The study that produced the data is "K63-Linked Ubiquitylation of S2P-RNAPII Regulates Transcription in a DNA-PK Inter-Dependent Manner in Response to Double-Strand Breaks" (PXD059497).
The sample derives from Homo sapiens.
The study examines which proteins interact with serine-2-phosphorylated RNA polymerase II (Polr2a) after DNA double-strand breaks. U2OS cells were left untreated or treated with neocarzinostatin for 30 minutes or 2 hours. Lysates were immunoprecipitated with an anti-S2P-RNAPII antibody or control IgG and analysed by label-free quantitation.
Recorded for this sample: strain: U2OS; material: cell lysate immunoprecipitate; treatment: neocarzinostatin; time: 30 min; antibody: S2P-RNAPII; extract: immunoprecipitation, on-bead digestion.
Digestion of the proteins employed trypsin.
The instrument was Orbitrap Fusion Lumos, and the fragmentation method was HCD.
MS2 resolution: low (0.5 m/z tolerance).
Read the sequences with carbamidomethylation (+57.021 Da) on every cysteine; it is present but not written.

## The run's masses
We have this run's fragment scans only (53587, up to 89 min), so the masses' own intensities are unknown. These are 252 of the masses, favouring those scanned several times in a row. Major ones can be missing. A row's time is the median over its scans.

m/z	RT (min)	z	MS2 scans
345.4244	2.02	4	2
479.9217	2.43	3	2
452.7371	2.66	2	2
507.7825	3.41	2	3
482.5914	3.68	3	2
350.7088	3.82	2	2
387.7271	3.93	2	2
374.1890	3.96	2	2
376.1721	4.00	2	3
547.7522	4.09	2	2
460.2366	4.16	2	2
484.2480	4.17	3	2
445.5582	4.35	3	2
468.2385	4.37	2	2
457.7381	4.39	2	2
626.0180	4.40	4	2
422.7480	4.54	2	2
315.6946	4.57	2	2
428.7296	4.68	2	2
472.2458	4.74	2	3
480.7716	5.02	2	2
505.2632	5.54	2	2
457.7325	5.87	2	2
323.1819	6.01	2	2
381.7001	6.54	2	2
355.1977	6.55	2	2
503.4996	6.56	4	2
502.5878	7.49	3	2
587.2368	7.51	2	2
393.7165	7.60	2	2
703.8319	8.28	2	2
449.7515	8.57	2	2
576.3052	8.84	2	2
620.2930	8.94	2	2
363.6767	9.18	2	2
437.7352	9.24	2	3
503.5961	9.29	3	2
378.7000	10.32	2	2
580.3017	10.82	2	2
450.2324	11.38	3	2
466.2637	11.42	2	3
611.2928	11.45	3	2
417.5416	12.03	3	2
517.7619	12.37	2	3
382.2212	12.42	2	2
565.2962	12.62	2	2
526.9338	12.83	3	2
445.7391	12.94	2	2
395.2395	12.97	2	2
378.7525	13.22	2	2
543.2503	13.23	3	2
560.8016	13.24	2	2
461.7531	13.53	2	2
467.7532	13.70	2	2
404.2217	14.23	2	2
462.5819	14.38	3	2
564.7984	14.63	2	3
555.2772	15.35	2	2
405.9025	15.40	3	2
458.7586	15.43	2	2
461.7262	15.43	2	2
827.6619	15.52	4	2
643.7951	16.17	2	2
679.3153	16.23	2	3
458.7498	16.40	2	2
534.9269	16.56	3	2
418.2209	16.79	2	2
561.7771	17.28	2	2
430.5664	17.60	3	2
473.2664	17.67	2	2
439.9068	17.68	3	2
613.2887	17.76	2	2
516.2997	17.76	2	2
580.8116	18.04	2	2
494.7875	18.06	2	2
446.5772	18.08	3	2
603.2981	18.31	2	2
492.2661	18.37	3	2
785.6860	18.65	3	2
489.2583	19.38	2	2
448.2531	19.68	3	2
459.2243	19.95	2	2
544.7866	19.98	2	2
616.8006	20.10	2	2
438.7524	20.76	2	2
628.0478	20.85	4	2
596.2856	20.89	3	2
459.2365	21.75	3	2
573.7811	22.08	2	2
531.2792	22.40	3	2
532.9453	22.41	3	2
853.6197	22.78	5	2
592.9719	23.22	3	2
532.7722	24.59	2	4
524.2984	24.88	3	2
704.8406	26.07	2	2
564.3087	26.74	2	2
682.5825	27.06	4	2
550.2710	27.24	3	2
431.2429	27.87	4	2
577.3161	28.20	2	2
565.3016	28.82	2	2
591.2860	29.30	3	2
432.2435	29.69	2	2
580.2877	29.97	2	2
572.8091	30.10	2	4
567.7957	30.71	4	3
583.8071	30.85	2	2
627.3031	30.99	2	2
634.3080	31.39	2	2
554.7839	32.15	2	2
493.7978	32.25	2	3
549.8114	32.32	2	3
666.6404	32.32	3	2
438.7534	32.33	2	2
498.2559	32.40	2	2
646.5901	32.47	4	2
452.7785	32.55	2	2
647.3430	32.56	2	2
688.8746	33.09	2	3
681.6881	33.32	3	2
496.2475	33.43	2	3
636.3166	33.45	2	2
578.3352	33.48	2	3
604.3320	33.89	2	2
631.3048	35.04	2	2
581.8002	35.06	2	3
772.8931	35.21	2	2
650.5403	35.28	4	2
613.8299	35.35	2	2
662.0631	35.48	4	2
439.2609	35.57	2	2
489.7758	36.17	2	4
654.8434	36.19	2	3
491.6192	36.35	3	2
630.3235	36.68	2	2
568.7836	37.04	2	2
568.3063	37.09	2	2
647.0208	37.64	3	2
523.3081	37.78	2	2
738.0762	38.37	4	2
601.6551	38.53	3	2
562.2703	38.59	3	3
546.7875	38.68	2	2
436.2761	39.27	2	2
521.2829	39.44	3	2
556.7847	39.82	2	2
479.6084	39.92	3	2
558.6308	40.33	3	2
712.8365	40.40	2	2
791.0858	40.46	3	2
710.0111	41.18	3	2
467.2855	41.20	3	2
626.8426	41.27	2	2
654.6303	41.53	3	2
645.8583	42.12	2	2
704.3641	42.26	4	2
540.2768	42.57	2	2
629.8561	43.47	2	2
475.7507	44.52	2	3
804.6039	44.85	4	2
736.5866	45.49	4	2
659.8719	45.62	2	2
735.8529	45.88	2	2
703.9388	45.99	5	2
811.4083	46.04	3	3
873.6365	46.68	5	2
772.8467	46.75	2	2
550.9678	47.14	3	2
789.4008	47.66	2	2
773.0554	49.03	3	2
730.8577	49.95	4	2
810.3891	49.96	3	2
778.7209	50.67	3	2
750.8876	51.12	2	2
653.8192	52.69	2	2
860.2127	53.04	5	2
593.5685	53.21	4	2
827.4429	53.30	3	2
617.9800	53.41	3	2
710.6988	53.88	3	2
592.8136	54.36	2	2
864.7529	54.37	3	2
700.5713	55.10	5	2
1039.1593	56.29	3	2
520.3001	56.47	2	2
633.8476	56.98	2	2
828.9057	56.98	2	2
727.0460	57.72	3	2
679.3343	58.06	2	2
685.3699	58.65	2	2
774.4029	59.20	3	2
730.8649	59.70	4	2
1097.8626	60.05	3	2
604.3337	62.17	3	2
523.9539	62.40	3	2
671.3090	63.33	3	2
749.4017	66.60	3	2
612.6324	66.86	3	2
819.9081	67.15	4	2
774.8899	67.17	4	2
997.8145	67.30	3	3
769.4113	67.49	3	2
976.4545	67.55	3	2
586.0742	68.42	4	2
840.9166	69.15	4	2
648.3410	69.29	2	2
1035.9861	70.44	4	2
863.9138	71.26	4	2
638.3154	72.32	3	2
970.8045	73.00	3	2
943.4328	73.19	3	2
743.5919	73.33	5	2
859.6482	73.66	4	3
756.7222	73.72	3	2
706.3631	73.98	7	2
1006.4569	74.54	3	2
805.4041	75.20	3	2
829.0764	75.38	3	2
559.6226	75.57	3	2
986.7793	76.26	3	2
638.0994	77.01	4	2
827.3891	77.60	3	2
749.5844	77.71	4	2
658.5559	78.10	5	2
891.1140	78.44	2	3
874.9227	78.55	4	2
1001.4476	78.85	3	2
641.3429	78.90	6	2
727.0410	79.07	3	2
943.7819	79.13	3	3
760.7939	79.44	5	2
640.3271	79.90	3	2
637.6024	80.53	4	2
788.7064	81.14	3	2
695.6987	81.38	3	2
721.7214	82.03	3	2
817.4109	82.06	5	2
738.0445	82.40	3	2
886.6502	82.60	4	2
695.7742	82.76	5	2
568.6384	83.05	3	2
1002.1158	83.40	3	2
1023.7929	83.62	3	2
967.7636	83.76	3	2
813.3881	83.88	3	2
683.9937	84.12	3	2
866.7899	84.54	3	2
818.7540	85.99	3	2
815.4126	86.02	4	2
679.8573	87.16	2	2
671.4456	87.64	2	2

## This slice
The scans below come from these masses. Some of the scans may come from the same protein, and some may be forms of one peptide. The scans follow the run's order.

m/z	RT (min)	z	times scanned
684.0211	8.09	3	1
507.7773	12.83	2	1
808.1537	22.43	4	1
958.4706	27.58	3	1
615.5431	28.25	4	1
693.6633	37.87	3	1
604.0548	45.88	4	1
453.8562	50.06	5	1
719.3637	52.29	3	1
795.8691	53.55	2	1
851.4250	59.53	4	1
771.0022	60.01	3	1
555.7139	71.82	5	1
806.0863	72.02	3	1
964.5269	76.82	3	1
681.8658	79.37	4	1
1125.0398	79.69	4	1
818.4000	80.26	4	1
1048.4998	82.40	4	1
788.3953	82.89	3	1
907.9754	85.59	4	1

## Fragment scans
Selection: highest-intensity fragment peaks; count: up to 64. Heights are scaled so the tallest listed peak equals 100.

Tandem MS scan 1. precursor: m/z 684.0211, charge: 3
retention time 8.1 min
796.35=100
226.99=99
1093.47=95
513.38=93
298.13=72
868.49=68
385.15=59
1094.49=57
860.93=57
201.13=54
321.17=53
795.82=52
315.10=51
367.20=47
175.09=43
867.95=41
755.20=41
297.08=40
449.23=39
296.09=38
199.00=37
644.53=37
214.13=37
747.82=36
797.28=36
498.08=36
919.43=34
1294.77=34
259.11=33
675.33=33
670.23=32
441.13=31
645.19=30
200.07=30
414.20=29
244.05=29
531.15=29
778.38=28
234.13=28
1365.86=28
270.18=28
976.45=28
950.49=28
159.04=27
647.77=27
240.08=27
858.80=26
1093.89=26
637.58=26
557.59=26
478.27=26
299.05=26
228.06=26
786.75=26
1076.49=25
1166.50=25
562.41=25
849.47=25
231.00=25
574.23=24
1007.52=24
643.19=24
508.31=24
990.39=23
Interpreted peaks: 234.13 y2, 321.17 y3, 449.23 y4, 562.41 y5, 1093.47 y11, 647.77 y13^2+, 747.82 y15^2+, 796.35 y16^2+, 531.15 y16^3+, 867.95 y18^2+, 214.13 b3, 315.10 b4, 1076.49 y11-NH3, 297.08 b4-H2O, 441.13 b6-H2O, 513.38 b12-H2O^2+
Top hit: GGVTGSPEASISGSKGDLKSSK with an M+1 precursor
Confidence: strong

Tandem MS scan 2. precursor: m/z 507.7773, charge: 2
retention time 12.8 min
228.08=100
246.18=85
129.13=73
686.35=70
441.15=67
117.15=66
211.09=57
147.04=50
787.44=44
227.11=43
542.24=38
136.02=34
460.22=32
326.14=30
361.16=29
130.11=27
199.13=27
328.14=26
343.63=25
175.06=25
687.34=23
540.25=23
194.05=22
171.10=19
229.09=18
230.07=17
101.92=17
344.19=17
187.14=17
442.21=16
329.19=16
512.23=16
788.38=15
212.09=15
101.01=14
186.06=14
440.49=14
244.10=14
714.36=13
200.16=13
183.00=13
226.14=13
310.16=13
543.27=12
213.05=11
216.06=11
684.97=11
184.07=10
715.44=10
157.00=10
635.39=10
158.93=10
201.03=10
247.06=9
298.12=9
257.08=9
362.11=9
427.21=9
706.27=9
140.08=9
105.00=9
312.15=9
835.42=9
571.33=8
Interpreted peaks: 147.04 y1, 246.18 y2, 361.16 y3, 460.22 y4, 686.35 y6, 343.63 y6^2+, 787.44 y7, 228.08 b2, 129.13 y1-H2O, 211.09 b2-NH3, 312.15 b3-NH3, 362.11 y3 M+1, 687.34 y6 M+1, 788.38 y7 M+1
Top hit: VQTPEVDVK
Confidence: very strong

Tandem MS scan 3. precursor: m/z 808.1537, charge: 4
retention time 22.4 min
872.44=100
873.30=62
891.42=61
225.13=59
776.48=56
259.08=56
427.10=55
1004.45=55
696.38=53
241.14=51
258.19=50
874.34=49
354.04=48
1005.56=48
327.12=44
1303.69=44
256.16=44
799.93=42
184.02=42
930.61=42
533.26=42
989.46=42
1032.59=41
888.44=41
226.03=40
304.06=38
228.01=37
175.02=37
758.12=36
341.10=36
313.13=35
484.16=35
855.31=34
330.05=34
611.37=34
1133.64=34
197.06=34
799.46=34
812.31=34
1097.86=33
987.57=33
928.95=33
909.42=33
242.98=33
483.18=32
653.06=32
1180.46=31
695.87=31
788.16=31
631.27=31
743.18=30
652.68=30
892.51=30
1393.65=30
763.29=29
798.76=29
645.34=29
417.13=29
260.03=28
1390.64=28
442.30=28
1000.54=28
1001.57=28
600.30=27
Interpreted peaks: 175.02 y1, 1032.59 y10, 1303.69 y13, 1390.64 y14, 987.57 y19^2+, 1180.46 y22^2+, 928.95 y27^3+, 259.08 b4, 600.30 y5-NH3, 417.13 a6
Top hit: SGGGSVGAVVVKQEPLEEDSPSSSSAGLDKAQR with an M+1 precursor
Confidence: weak

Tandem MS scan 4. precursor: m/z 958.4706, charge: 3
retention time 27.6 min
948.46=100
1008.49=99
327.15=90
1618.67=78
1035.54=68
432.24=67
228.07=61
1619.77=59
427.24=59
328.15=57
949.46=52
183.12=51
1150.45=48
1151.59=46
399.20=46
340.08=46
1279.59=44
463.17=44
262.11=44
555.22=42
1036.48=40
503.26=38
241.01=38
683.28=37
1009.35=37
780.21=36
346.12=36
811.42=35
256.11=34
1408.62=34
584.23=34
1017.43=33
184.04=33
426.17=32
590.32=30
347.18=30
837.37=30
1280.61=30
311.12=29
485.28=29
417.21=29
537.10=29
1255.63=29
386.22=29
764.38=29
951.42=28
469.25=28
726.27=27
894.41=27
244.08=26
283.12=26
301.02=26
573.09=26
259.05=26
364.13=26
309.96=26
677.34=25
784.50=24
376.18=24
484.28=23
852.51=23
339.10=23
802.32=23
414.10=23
Interpreted peaks: 262.11 y2, 432.24 y4, 503.26 y5, 590.32 y6, 677.34 y7, 339.10 y7^2+, 764.38 y8, 426.17 y9^2+, 948.46 y10, 1035.54 y11, 1150.45 y12, 1279.59 y13, 1408.62 y14, 1618.67 y16, 259.05 b4, 346.12 b5, 386.22 b10^2+, 1255.63 b14, 244.08 y2-H2O, 485.28 y5-H2O, 484.28 b7-H2O, 555.22 b8-H2O, 852.51 b11-H2O, 417.21 a6, 949.46 y10 M+1, 1036.48 y11 M+1, 1280.61 y13 M+1, 1619.77 y16 M+1
Top hit: SGGGSVGAVVVKQEPLEEDSPSSSSAGLDK
Confidence: very strong

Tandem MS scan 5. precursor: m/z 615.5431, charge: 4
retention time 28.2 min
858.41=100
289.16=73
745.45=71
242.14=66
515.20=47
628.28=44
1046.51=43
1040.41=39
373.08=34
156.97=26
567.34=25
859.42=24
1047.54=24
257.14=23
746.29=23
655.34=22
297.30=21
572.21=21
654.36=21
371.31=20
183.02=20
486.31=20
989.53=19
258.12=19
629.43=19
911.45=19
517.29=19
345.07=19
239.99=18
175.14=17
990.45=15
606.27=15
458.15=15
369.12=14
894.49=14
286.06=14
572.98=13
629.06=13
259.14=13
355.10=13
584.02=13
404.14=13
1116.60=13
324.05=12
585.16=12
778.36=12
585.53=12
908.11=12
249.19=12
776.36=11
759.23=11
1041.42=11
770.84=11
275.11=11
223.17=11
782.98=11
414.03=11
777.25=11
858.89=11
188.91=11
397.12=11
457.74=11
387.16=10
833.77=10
Interpreted peaks: 175.14 y1, 289.16 y2, 404.14 y3, 567.34 y4, 654.36 y5, 911.45 y7, 1040.41 y8, 257.14 b2, 515.20 b4, 628.28 b5, 387.16 y3-NH3, 369.12 b3-NH3, 1041.42 y8 M+1
Top hit: KQEELMQQYLKEQESYDNR
Confidence: very strong

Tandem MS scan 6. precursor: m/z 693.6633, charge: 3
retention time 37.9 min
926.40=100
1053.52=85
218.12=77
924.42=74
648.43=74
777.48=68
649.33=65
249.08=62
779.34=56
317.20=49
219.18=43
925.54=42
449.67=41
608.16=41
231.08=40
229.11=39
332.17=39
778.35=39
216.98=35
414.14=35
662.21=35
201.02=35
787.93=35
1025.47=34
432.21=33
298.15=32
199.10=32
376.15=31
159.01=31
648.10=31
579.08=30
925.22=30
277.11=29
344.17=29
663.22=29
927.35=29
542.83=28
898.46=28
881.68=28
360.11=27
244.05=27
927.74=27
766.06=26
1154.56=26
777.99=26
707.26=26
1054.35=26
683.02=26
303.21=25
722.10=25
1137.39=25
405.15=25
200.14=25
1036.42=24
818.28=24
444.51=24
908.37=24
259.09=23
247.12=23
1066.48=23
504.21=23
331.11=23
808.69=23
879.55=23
Interpreted peaks: 218.12 y2, 317.20 y3, 432.21 y4, 648.43 y6, 777.48 y7, 924.42 y8, 1053.52 y9, 159.01 b2, 360.11 b4, 779.34 b8, 926.40 b9, 1025.47 b10, 1154.56 b11, 881.68 b16^2+, 1036.42 y9-NH3, 908.37 b9-H2O, 504.21 b10-H2O^2+, 707.26 b13-NH3^2+ or b13-H2O^2+, 927.35 b9 M+1, 1054.35 y9 M+1
Top hit: TGNSKGYAFVEFESEDVAK with an M+1 precursor
Confidence: very strong

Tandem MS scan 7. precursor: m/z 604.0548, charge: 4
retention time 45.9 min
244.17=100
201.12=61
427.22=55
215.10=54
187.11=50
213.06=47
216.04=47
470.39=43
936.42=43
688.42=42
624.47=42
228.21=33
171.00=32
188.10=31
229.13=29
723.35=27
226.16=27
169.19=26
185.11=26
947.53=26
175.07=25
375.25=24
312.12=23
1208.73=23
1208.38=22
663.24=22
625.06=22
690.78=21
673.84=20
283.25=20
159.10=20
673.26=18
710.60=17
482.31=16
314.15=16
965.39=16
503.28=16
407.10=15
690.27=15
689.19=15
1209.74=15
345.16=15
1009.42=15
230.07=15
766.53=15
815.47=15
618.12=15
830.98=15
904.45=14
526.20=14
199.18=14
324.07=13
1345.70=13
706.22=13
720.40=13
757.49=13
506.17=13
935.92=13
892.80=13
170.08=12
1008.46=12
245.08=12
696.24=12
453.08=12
Interpreted peaks: 244.17 y2, 375.25 y3, 503.28 y4, 470.39 y7^2+, 1208.73 y10, 1345.70 y11, 673.84 y11^2+, 723.35 y12^2+, 482.31 y12^3+, 936.42 y16^2+, 624.47 y16^3+, 696.24 y18^3+, 215.10 b2, 830.98 b15^2+, 226.16 y2-H2O, 187.11 a2, 159.10 immonium W, 1209.74 y10 M+1
Top hit: VDINTPDVDVHGPDWHLKMPK
Confidence: very strong

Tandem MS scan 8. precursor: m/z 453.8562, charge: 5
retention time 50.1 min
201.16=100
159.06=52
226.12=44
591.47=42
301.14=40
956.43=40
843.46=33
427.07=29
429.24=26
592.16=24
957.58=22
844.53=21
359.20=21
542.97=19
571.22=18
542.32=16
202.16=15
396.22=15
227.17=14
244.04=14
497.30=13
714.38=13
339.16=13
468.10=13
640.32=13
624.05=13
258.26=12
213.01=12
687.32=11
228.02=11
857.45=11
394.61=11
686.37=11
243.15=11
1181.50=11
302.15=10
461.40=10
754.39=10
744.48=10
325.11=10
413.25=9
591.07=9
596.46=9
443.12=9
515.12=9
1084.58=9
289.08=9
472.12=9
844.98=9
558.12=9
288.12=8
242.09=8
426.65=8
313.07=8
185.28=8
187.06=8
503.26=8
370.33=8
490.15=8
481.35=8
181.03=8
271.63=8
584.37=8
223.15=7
Interpreted peaks: 244.04 y2, 301.14 y3, 515.12 y5, 258.26 y5^2+, 542.32 y10^2+, 1181.50 b11, 591.47 b11^2+, 584.37 b16^3+, 226.12 y2-H2O, 497.30 y5-H2O
Top hit: VQTPEVDVKGKKPDIDITGPK with an M+1 precursor
Confidence: weak

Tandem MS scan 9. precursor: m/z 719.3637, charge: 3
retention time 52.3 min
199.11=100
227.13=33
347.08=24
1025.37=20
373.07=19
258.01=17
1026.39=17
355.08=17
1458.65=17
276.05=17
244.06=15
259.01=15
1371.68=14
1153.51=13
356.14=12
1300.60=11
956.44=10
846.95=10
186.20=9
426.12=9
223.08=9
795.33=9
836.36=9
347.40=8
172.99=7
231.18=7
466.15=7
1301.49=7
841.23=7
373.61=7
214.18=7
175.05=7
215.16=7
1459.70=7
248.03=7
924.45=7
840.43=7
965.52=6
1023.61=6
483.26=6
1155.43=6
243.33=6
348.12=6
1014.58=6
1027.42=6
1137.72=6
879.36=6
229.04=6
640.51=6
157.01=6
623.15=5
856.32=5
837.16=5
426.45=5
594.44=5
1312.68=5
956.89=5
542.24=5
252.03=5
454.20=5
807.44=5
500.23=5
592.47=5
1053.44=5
Interpreted peaks: 276.05 y2, 347.08 y3, 795.33 y7, 924.45 y8, 1025.37 y9, 1153.51 y10, 1300.60 y11, 1371.68 y12, 1458.65 y13, 836.36 y15^2+, 965.52 y17^2+, 227.13 b2, 258.01 y2-H2O, 500.23 y5-NH3, 956.44 y17-H2O^2+, 846.95 b15-H2O^2+, 199.11 a2, 1301.49 y11 M+1, 1459.70 y13 M+1
Top hit: LLEENVSAFKTEYDAVAEK
Confidence: very strong

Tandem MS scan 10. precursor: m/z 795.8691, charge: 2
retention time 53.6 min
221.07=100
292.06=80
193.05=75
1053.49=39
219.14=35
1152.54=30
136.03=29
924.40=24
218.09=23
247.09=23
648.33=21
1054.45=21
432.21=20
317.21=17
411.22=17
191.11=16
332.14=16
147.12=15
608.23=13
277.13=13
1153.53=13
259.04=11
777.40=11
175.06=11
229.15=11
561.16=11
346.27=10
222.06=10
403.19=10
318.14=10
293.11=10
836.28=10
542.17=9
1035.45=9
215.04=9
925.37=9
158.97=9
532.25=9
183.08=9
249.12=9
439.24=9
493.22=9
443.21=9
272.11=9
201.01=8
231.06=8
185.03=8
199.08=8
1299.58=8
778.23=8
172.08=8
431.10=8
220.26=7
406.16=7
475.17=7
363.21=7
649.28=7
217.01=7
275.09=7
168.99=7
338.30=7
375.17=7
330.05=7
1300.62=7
Interpreted peaks: 147.12 y1, 218.09 y2, 317.21 y3, 432.21 y4, 561.16 y5, 648.33 y6, 777.40 y7, 924.40 y8, 1053.49 y9, 1152.54 y10, 1299.58 y11, 221.07 b2, 292.06 b3, 439.24 b4, 1035.45 y9-H2O, 275.09 b3-NH3, 193.05 a2, 411.22 a4, 136.03 immonium Y, 1054.45 y9 M+1, 1153.53 y10 M+1, 1300.62 y11 M+1
Top hit: GYAFVEFESEDVAK
Confidence: very strong

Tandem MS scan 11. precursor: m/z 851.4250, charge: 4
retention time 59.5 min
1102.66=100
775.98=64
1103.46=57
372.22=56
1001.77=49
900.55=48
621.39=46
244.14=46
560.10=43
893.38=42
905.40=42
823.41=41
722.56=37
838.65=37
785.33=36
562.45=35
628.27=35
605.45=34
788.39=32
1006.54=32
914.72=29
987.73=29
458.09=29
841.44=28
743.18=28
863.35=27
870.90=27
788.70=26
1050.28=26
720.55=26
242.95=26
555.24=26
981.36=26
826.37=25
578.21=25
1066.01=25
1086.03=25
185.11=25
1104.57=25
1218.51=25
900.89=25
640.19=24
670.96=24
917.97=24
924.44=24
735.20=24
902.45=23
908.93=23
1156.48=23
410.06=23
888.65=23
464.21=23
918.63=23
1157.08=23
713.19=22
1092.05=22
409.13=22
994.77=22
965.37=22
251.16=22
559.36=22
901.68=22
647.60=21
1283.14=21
Interpreted peaks: 244.14 y2, 372.22 y3, 560.10 y5, 918.63 y9, 1102.66 y11, 917.97 y18^2+, 785.33 b16^2+
Top hit: DVHKGESGSQEGGVNSFSTLIGLPSTSAVTSQPK with an M+1 precursor
Confidence: weak
Lower-ranked matches: DVHKGESGSQEGGVN[Deamidated]SFSTLIGLPSTSAVTSQPK, very weak; DVHKGESGSQ[Deamidated]EGGVNSFSTLIGLPSTSAVTSQPK, very weak

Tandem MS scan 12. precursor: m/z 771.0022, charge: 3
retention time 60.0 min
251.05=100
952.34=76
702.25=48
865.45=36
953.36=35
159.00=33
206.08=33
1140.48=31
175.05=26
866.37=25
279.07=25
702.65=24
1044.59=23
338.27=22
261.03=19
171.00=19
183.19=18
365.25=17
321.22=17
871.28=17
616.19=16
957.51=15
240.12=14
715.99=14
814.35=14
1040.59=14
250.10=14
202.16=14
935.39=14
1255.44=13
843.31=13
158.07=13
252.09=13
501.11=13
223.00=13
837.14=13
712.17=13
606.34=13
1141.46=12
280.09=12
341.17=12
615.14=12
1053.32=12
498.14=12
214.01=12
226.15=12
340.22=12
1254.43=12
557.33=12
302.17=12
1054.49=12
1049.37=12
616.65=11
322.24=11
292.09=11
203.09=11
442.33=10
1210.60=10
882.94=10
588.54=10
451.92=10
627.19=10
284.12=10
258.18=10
Interpreted peaks: 175.05 y1, 338.27 y2, 501.11 y3, 615.14 y4, 702.25 y5, 865.45 y6, 952.34 y7, 1053.32 y8, 1140.48 y9, 1254.43 y10, 814.35 y12^2+, 279.07 b2, 158.07 y1-NH3, 261.03 b2-H2O, 251.05 a2, 843.31 a6, 871.28 b6 or y13^2+, 935.39 y14^2+ or y7-NH3, 159.00 immonium W, 866.37 y6 M+1, 953.36 y7 M+1, 1141.46 y9 M+1
Top hit: MFYKDWWNSTSYSNYYR
Confidence: very strong

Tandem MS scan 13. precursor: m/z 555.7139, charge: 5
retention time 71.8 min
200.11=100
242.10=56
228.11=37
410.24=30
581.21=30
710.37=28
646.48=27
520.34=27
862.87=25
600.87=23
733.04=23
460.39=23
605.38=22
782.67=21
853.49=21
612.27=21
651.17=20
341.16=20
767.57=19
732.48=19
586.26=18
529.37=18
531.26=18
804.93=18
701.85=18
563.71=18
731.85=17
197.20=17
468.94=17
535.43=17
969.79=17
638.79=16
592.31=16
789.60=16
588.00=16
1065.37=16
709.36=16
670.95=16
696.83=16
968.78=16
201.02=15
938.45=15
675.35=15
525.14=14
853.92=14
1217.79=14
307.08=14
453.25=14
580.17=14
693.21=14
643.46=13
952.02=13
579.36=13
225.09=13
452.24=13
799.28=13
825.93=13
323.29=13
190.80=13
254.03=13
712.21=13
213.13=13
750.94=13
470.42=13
Interpreted peaks: 460.39 y4, 531.26 y5, 646.48 y6, 968.78 y17^2+, 1217.79 y21^2+, 228.11 b2, 341.16 b3, 938.45 b8, 712.21 b12^2+, 1065.37 b18^2+, 242.10 y2-H2O, 767.57 b13-H2O^2+, 200.11 a2
Top hit: NLLQELKVIQENEHALQKDALSIK
Confidence: very strong

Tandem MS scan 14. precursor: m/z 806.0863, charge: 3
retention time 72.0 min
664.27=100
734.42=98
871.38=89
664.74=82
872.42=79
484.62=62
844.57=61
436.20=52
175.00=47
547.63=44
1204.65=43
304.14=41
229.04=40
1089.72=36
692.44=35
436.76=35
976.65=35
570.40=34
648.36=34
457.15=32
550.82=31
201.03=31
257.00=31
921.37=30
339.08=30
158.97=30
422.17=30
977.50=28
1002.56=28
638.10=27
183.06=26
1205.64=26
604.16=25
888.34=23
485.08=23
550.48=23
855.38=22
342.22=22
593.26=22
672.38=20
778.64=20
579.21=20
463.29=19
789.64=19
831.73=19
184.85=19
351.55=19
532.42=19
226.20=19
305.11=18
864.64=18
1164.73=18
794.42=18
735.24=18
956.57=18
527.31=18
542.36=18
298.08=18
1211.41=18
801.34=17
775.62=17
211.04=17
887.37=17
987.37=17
Interpreted peaks: 175.00 y1, 579.21 y5, 692.44 y6, 976.65 y9, 1089.72 y10, 1204.65 y11, 734.42 b6, 871.38 b7, 436.20 b7^2+, 550.48 b9^2+, 664.27 b11^2+, 463.29 y4-NH3, 735.24 b6 M+1, 1205.64 y11 M+1
Top hit: FLDRSDHPMIDINGIIVFGTR
Confidence: very strong

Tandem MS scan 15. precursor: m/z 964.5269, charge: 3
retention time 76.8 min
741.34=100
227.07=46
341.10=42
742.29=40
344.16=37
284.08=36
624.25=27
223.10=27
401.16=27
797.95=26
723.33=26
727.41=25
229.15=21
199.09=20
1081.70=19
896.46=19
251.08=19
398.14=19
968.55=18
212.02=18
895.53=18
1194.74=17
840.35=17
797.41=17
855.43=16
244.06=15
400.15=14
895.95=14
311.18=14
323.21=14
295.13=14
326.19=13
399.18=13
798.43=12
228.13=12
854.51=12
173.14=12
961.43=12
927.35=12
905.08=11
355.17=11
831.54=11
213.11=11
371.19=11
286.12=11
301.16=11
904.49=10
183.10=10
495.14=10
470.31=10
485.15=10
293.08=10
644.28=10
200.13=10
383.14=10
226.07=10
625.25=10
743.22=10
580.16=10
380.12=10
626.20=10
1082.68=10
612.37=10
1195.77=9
Interpreted peaks: 344.16 y3, 401.16 y4, 644.28 y7, 741.34 y8, 840.35 y9, 371.19 b3, 612.37 b5, 727.41 b6, 855.43 b7, 968.55 b8, 1081.70 b9, 1194.74 b10, 797.95 b14^2+, 904.49 b16^2+, 326.19 y3-H2O, 383.14 y4-H2O, 723.33 y8-H2O, 895.53 b16-H2O^2+, 742.29 y8 M+1, 1082.68 b9 M+1, 1195.77 b10 M+1
Top hit: RITKLDQILLNGNNITMLVPGGEGPEV
Confidence: very strong

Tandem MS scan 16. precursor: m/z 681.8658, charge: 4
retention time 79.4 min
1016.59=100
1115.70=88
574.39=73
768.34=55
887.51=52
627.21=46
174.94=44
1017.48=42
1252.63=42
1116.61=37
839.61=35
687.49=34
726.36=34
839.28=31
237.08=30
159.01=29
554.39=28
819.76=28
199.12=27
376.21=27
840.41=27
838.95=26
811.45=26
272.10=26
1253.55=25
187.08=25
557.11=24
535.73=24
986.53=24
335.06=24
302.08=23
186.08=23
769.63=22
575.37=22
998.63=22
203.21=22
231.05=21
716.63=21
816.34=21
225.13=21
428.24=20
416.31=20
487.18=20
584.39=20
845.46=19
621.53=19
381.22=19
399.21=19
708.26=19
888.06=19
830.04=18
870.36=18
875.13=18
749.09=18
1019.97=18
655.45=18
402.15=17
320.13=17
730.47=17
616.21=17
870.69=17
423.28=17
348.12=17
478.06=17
Interpreted peaks: 174.94 y1, 416.31 y3, 487.18 y4, 574.39 y5, 687.49 y6, 816.34 y7, 887.51 y8, 1016.59 y9, 1115.70 y10, 1252.63 y11, 627.21 y11^2+, 819.76 y15^2+, 768.34 b7, 839.61 b8, 986.53 b9, 1019.97 b19^2+, 399.21 y3-NH3, 998.63 y9-H2O, 199.12 a2, 870.36 y16^2+ or y8-NH3, 575.37 y5 M+1, 1017.48 y9 M+1, 1116.61 y10 M+1, 1253.55 y11 M+1
Top hit: LLDRQAAAFTASVQHVEAELSAQIR
Confidence: very strong

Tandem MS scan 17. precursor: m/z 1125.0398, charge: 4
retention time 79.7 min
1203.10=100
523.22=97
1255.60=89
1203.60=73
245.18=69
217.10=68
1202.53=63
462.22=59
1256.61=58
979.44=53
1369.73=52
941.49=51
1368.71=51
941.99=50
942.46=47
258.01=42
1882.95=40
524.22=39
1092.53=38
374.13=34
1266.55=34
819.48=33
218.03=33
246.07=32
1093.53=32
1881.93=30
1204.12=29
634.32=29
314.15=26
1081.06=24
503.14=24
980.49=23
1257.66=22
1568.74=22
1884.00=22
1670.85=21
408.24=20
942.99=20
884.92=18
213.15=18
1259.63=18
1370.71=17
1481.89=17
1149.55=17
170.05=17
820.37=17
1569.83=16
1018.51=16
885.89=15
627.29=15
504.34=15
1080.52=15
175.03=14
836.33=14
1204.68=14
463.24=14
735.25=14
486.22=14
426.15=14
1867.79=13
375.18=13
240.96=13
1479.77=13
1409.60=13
Interpreted peaks: 175.03 y1, 375.18 y3, 462.22 y4, 634.32 y6, 819.48 y8, 979.44 y9, 1092.53 y10, 1255.60 y11, 1368.71 y12, 1481.89 y13, 1568.74 y14, 1881.93 y17, 941.49 y17^2+, 1080.52 y19^2+, 1202.53 y21^2+, 374.13 b3, 503.14 b4, 1409.60 b12, 884.92 b16^2+, 1867.79 b17, 486.22 b4-NH3, 1266.55 a11, 463.24 y4 M+1, 820.37 y8 M+1, 980.49 y9 M+1, 1093.53 y10 M+1, 1256.61 y11 M+1, 1369.73 y12 M+1, 1569.83 y14 M+1, 1882.95 y17 M+1
Top hit: NMQEPIALHEMDTSNGVLLPFYDPDTSIIYLCGKGDSSIR
Confidence: very strong

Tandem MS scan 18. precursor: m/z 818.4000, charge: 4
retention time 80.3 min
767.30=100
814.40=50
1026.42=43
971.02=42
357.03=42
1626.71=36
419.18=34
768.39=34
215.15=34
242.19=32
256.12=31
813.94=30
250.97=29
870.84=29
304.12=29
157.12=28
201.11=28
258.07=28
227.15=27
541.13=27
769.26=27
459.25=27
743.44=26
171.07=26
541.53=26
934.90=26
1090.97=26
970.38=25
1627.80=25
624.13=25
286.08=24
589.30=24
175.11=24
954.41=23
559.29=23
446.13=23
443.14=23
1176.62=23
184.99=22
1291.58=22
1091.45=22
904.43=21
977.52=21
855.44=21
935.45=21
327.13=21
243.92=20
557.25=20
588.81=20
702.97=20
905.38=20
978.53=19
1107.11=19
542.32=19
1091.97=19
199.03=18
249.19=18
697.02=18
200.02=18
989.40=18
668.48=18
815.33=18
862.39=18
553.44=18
Interpreted peaks: 767.30 y7, 904.43 y8, 1176.62 y11, 588.81 y11^2+, 1291.58 y12, 1626.71 y15, 870.84 y16^2+, 934.90 y17^2+, 970.38 y18^2+, 1090.97 y20^2+, 304.12 b3, 446.13 b5, 559.29 b6, 743.44 b8, 814.40 b9, 977.52 b10, 171.07 b2-H2O, 286.08 b3-H2O, 768.39 y7 M+1, 815.33 b9 M+1, 1627.80 y15 M+1
Top hit: TSDAALLAAYILQAEIGDYDSGKHPEGYSSK
Confidence: very strong

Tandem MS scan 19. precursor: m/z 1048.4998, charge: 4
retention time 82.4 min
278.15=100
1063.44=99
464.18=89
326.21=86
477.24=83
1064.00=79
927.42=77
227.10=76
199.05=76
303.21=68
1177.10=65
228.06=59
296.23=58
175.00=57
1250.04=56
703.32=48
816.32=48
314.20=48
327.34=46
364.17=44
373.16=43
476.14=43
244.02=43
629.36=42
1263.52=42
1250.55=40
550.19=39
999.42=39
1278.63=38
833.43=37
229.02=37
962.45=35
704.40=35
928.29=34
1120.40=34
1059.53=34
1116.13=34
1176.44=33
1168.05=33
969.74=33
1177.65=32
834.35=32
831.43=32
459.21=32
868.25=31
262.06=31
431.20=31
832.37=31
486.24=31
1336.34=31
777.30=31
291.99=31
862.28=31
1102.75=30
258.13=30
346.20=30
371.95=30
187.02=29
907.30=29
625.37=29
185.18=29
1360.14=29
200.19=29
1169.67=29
Interpreted peaks: 278.15 y2, 464.18 y3, 777.30 y6, 1263.52 y10, 1063.44 y18^2+, 1176.44 y20^2+, 1250.04 y21^2+, 1360.14 y23^2+, 907.30 y23^3+, 1120.40 y29^3+, 227.10 b2, 314.20 b3, 477.24 b4, 833.43 b7, 962.45 b8, 1059.53 b9, 459.21 b4-H2O, 199.05 a2
Top hit: LLSYINEEPLDANGYFNLGMLAMDDKKDNEAEIWMK
Confidence: strong

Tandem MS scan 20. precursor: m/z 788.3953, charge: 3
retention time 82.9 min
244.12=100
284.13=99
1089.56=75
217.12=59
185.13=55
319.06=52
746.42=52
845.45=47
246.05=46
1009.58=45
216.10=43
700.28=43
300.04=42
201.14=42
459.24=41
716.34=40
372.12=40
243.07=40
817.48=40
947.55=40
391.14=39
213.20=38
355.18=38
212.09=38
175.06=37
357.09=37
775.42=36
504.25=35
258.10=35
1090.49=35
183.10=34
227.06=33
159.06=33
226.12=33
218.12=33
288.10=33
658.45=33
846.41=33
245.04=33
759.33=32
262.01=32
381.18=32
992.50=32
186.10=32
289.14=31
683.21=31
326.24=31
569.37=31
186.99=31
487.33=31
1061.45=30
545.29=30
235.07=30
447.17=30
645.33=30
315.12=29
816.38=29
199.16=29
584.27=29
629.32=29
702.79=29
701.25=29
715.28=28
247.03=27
Interpreted peaks: no ion series assigned
Top hit: unassigned

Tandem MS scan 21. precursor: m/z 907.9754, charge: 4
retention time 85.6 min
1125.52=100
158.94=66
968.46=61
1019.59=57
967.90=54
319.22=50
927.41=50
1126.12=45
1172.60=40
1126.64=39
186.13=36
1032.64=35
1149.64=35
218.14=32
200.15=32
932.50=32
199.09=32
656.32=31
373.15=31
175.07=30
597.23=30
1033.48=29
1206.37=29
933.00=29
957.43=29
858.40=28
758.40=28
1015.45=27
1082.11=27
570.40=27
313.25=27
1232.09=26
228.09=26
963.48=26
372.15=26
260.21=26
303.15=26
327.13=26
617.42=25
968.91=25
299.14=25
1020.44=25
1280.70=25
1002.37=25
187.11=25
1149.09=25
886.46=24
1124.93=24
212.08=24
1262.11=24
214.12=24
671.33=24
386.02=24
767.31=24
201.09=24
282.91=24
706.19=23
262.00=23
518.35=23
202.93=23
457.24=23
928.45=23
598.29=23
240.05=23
Interpreted peaks: 218.14 y2, 319.22 y3, 597.23 y5, 299.14 y5^2+, 767.31 y7, 968.46 y17^2+, 1032.64 y18^2+, 1082.11 y19^2+, 1125.52 y20^2+, 202.93 b2, 260.21 b3, 373.15 b4, 671.33 b7, 1019.59 b10, 1280.70 b12, 933.00 b18^2+, 200.15 y2-H2O, 175.07 a2, 1232.09 y22^2+ or b23-H2O^2+, 1020.44 b10 M+1
Top hit: SDGIKGLYQGFNVSVQ[Deamidated]GIIIYRAAYFGIYDTAK
Confidence: weak
Lower-ranked matches: SDGIKGLYQGFNVSVQGIIIYRAAYFGIYDTAK with an M+1 precursor, very weak; SDGIKGLYQGFNVSVQGIIIYR[Deamidated]AAYFGIYDTAK, very weak

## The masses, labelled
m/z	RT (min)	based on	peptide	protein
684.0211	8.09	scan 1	GGVTGSPEASISGSKGDLKSSK with an M+1 precursor	AHNAK
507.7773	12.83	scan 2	VQTPEVDVK	AHNAK
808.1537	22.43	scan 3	SGGGSVGAVVVKQEPLEEDSPSSSSAGLDKAQR with an M+1 precursor (uncertain)	FOSL2, if the peptide is right
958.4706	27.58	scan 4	SGGGSVGAVVVKQEPLEEDSPSSSSAGLDK	FOSL2
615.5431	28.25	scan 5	KQEELMQQYLKEQESYDNR	CIR1
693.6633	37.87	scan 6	TGNSKGYAFVEFESEDVAK with an M+1 precursor	NIFK
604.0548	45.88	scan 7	VDINTPDVDVHGPDWHLKMPK	AHNAK
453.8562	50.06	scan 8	VQTPEVDVKGKKPDIDITGPK with an M+1 precursor (uncertain)	AHNAK, if the peptide is right
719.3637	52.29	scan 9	LLEENVSAFKTEYDAVAEK	SMC4
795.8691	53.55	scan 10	GYAFVEFESEDVAK	NIFK
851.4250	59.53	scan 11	DVHKGESGSQEGGVNSFSTLIGLPSTSAVTSQPK with an M+1 precursor (modification uncertain)	MLLT10
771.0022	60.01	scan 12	MFYKDWWNSTSYSNYYR	SOAT1
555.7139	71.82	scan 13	NLLQELKVIQENEHALQKDALSIK	SMC4
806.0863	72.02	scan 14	FLDRSDHPMIDINGIIVFGTR	COL5A1
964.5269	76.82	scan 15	RITKLDQILLNGNNITMLVPGGEGPEV	LSM5
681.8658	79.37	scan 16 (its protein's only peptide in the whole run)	LLDRQAAAFTASVQHVEAELSAQIR	MED11 (rests on one peptide)
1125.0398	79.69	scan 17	NMQEPIALHEMDTSNGVLLPFYDPDTSIIYLCGKGDSSIR	CORO1C
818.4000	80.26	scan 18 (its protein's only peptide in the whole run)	TSDAALLAAYILQAEIGDYDSGKHPEGYSSK	FRMD5 (rests on one peptide)
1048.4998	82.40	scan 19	LLSYINEEPLDANGYFNLGMLAMDDKKDNEAEIWMK	TMTC3
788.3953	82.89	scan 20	not assigned	-
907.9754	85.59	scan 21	SDGIKGLYQGFNVSVQ[Deamidated]GIIIYRAAYFGIYDTAK (uncertain)	SLC25A5, if the peptide is right

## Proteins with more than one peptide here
- Scans 1, 2 and 7: 3 peptides of Neuroblast differentiation-associated protein AHNAK (AHNAK, Q09666). These scans cover residues 3364-3372, 4762-4782 and 5726-5747 of its 5890 residues. Scan 8 may belong here too.
- Scans 6 and 10: 2 peptides of MKI67 FHA domain-interacting nucleolar phosphoprotein (NIFK, Q9BYG3). These scans cover residues 82-100 of its 293 residues.
- Scans 9 and 13: 2 peptides of Structural maintenance of chromosomes protein 4 (SMC4, Q9NTJ3). These scans cover residues 858-876 and 992-1015 of its 1288 residues.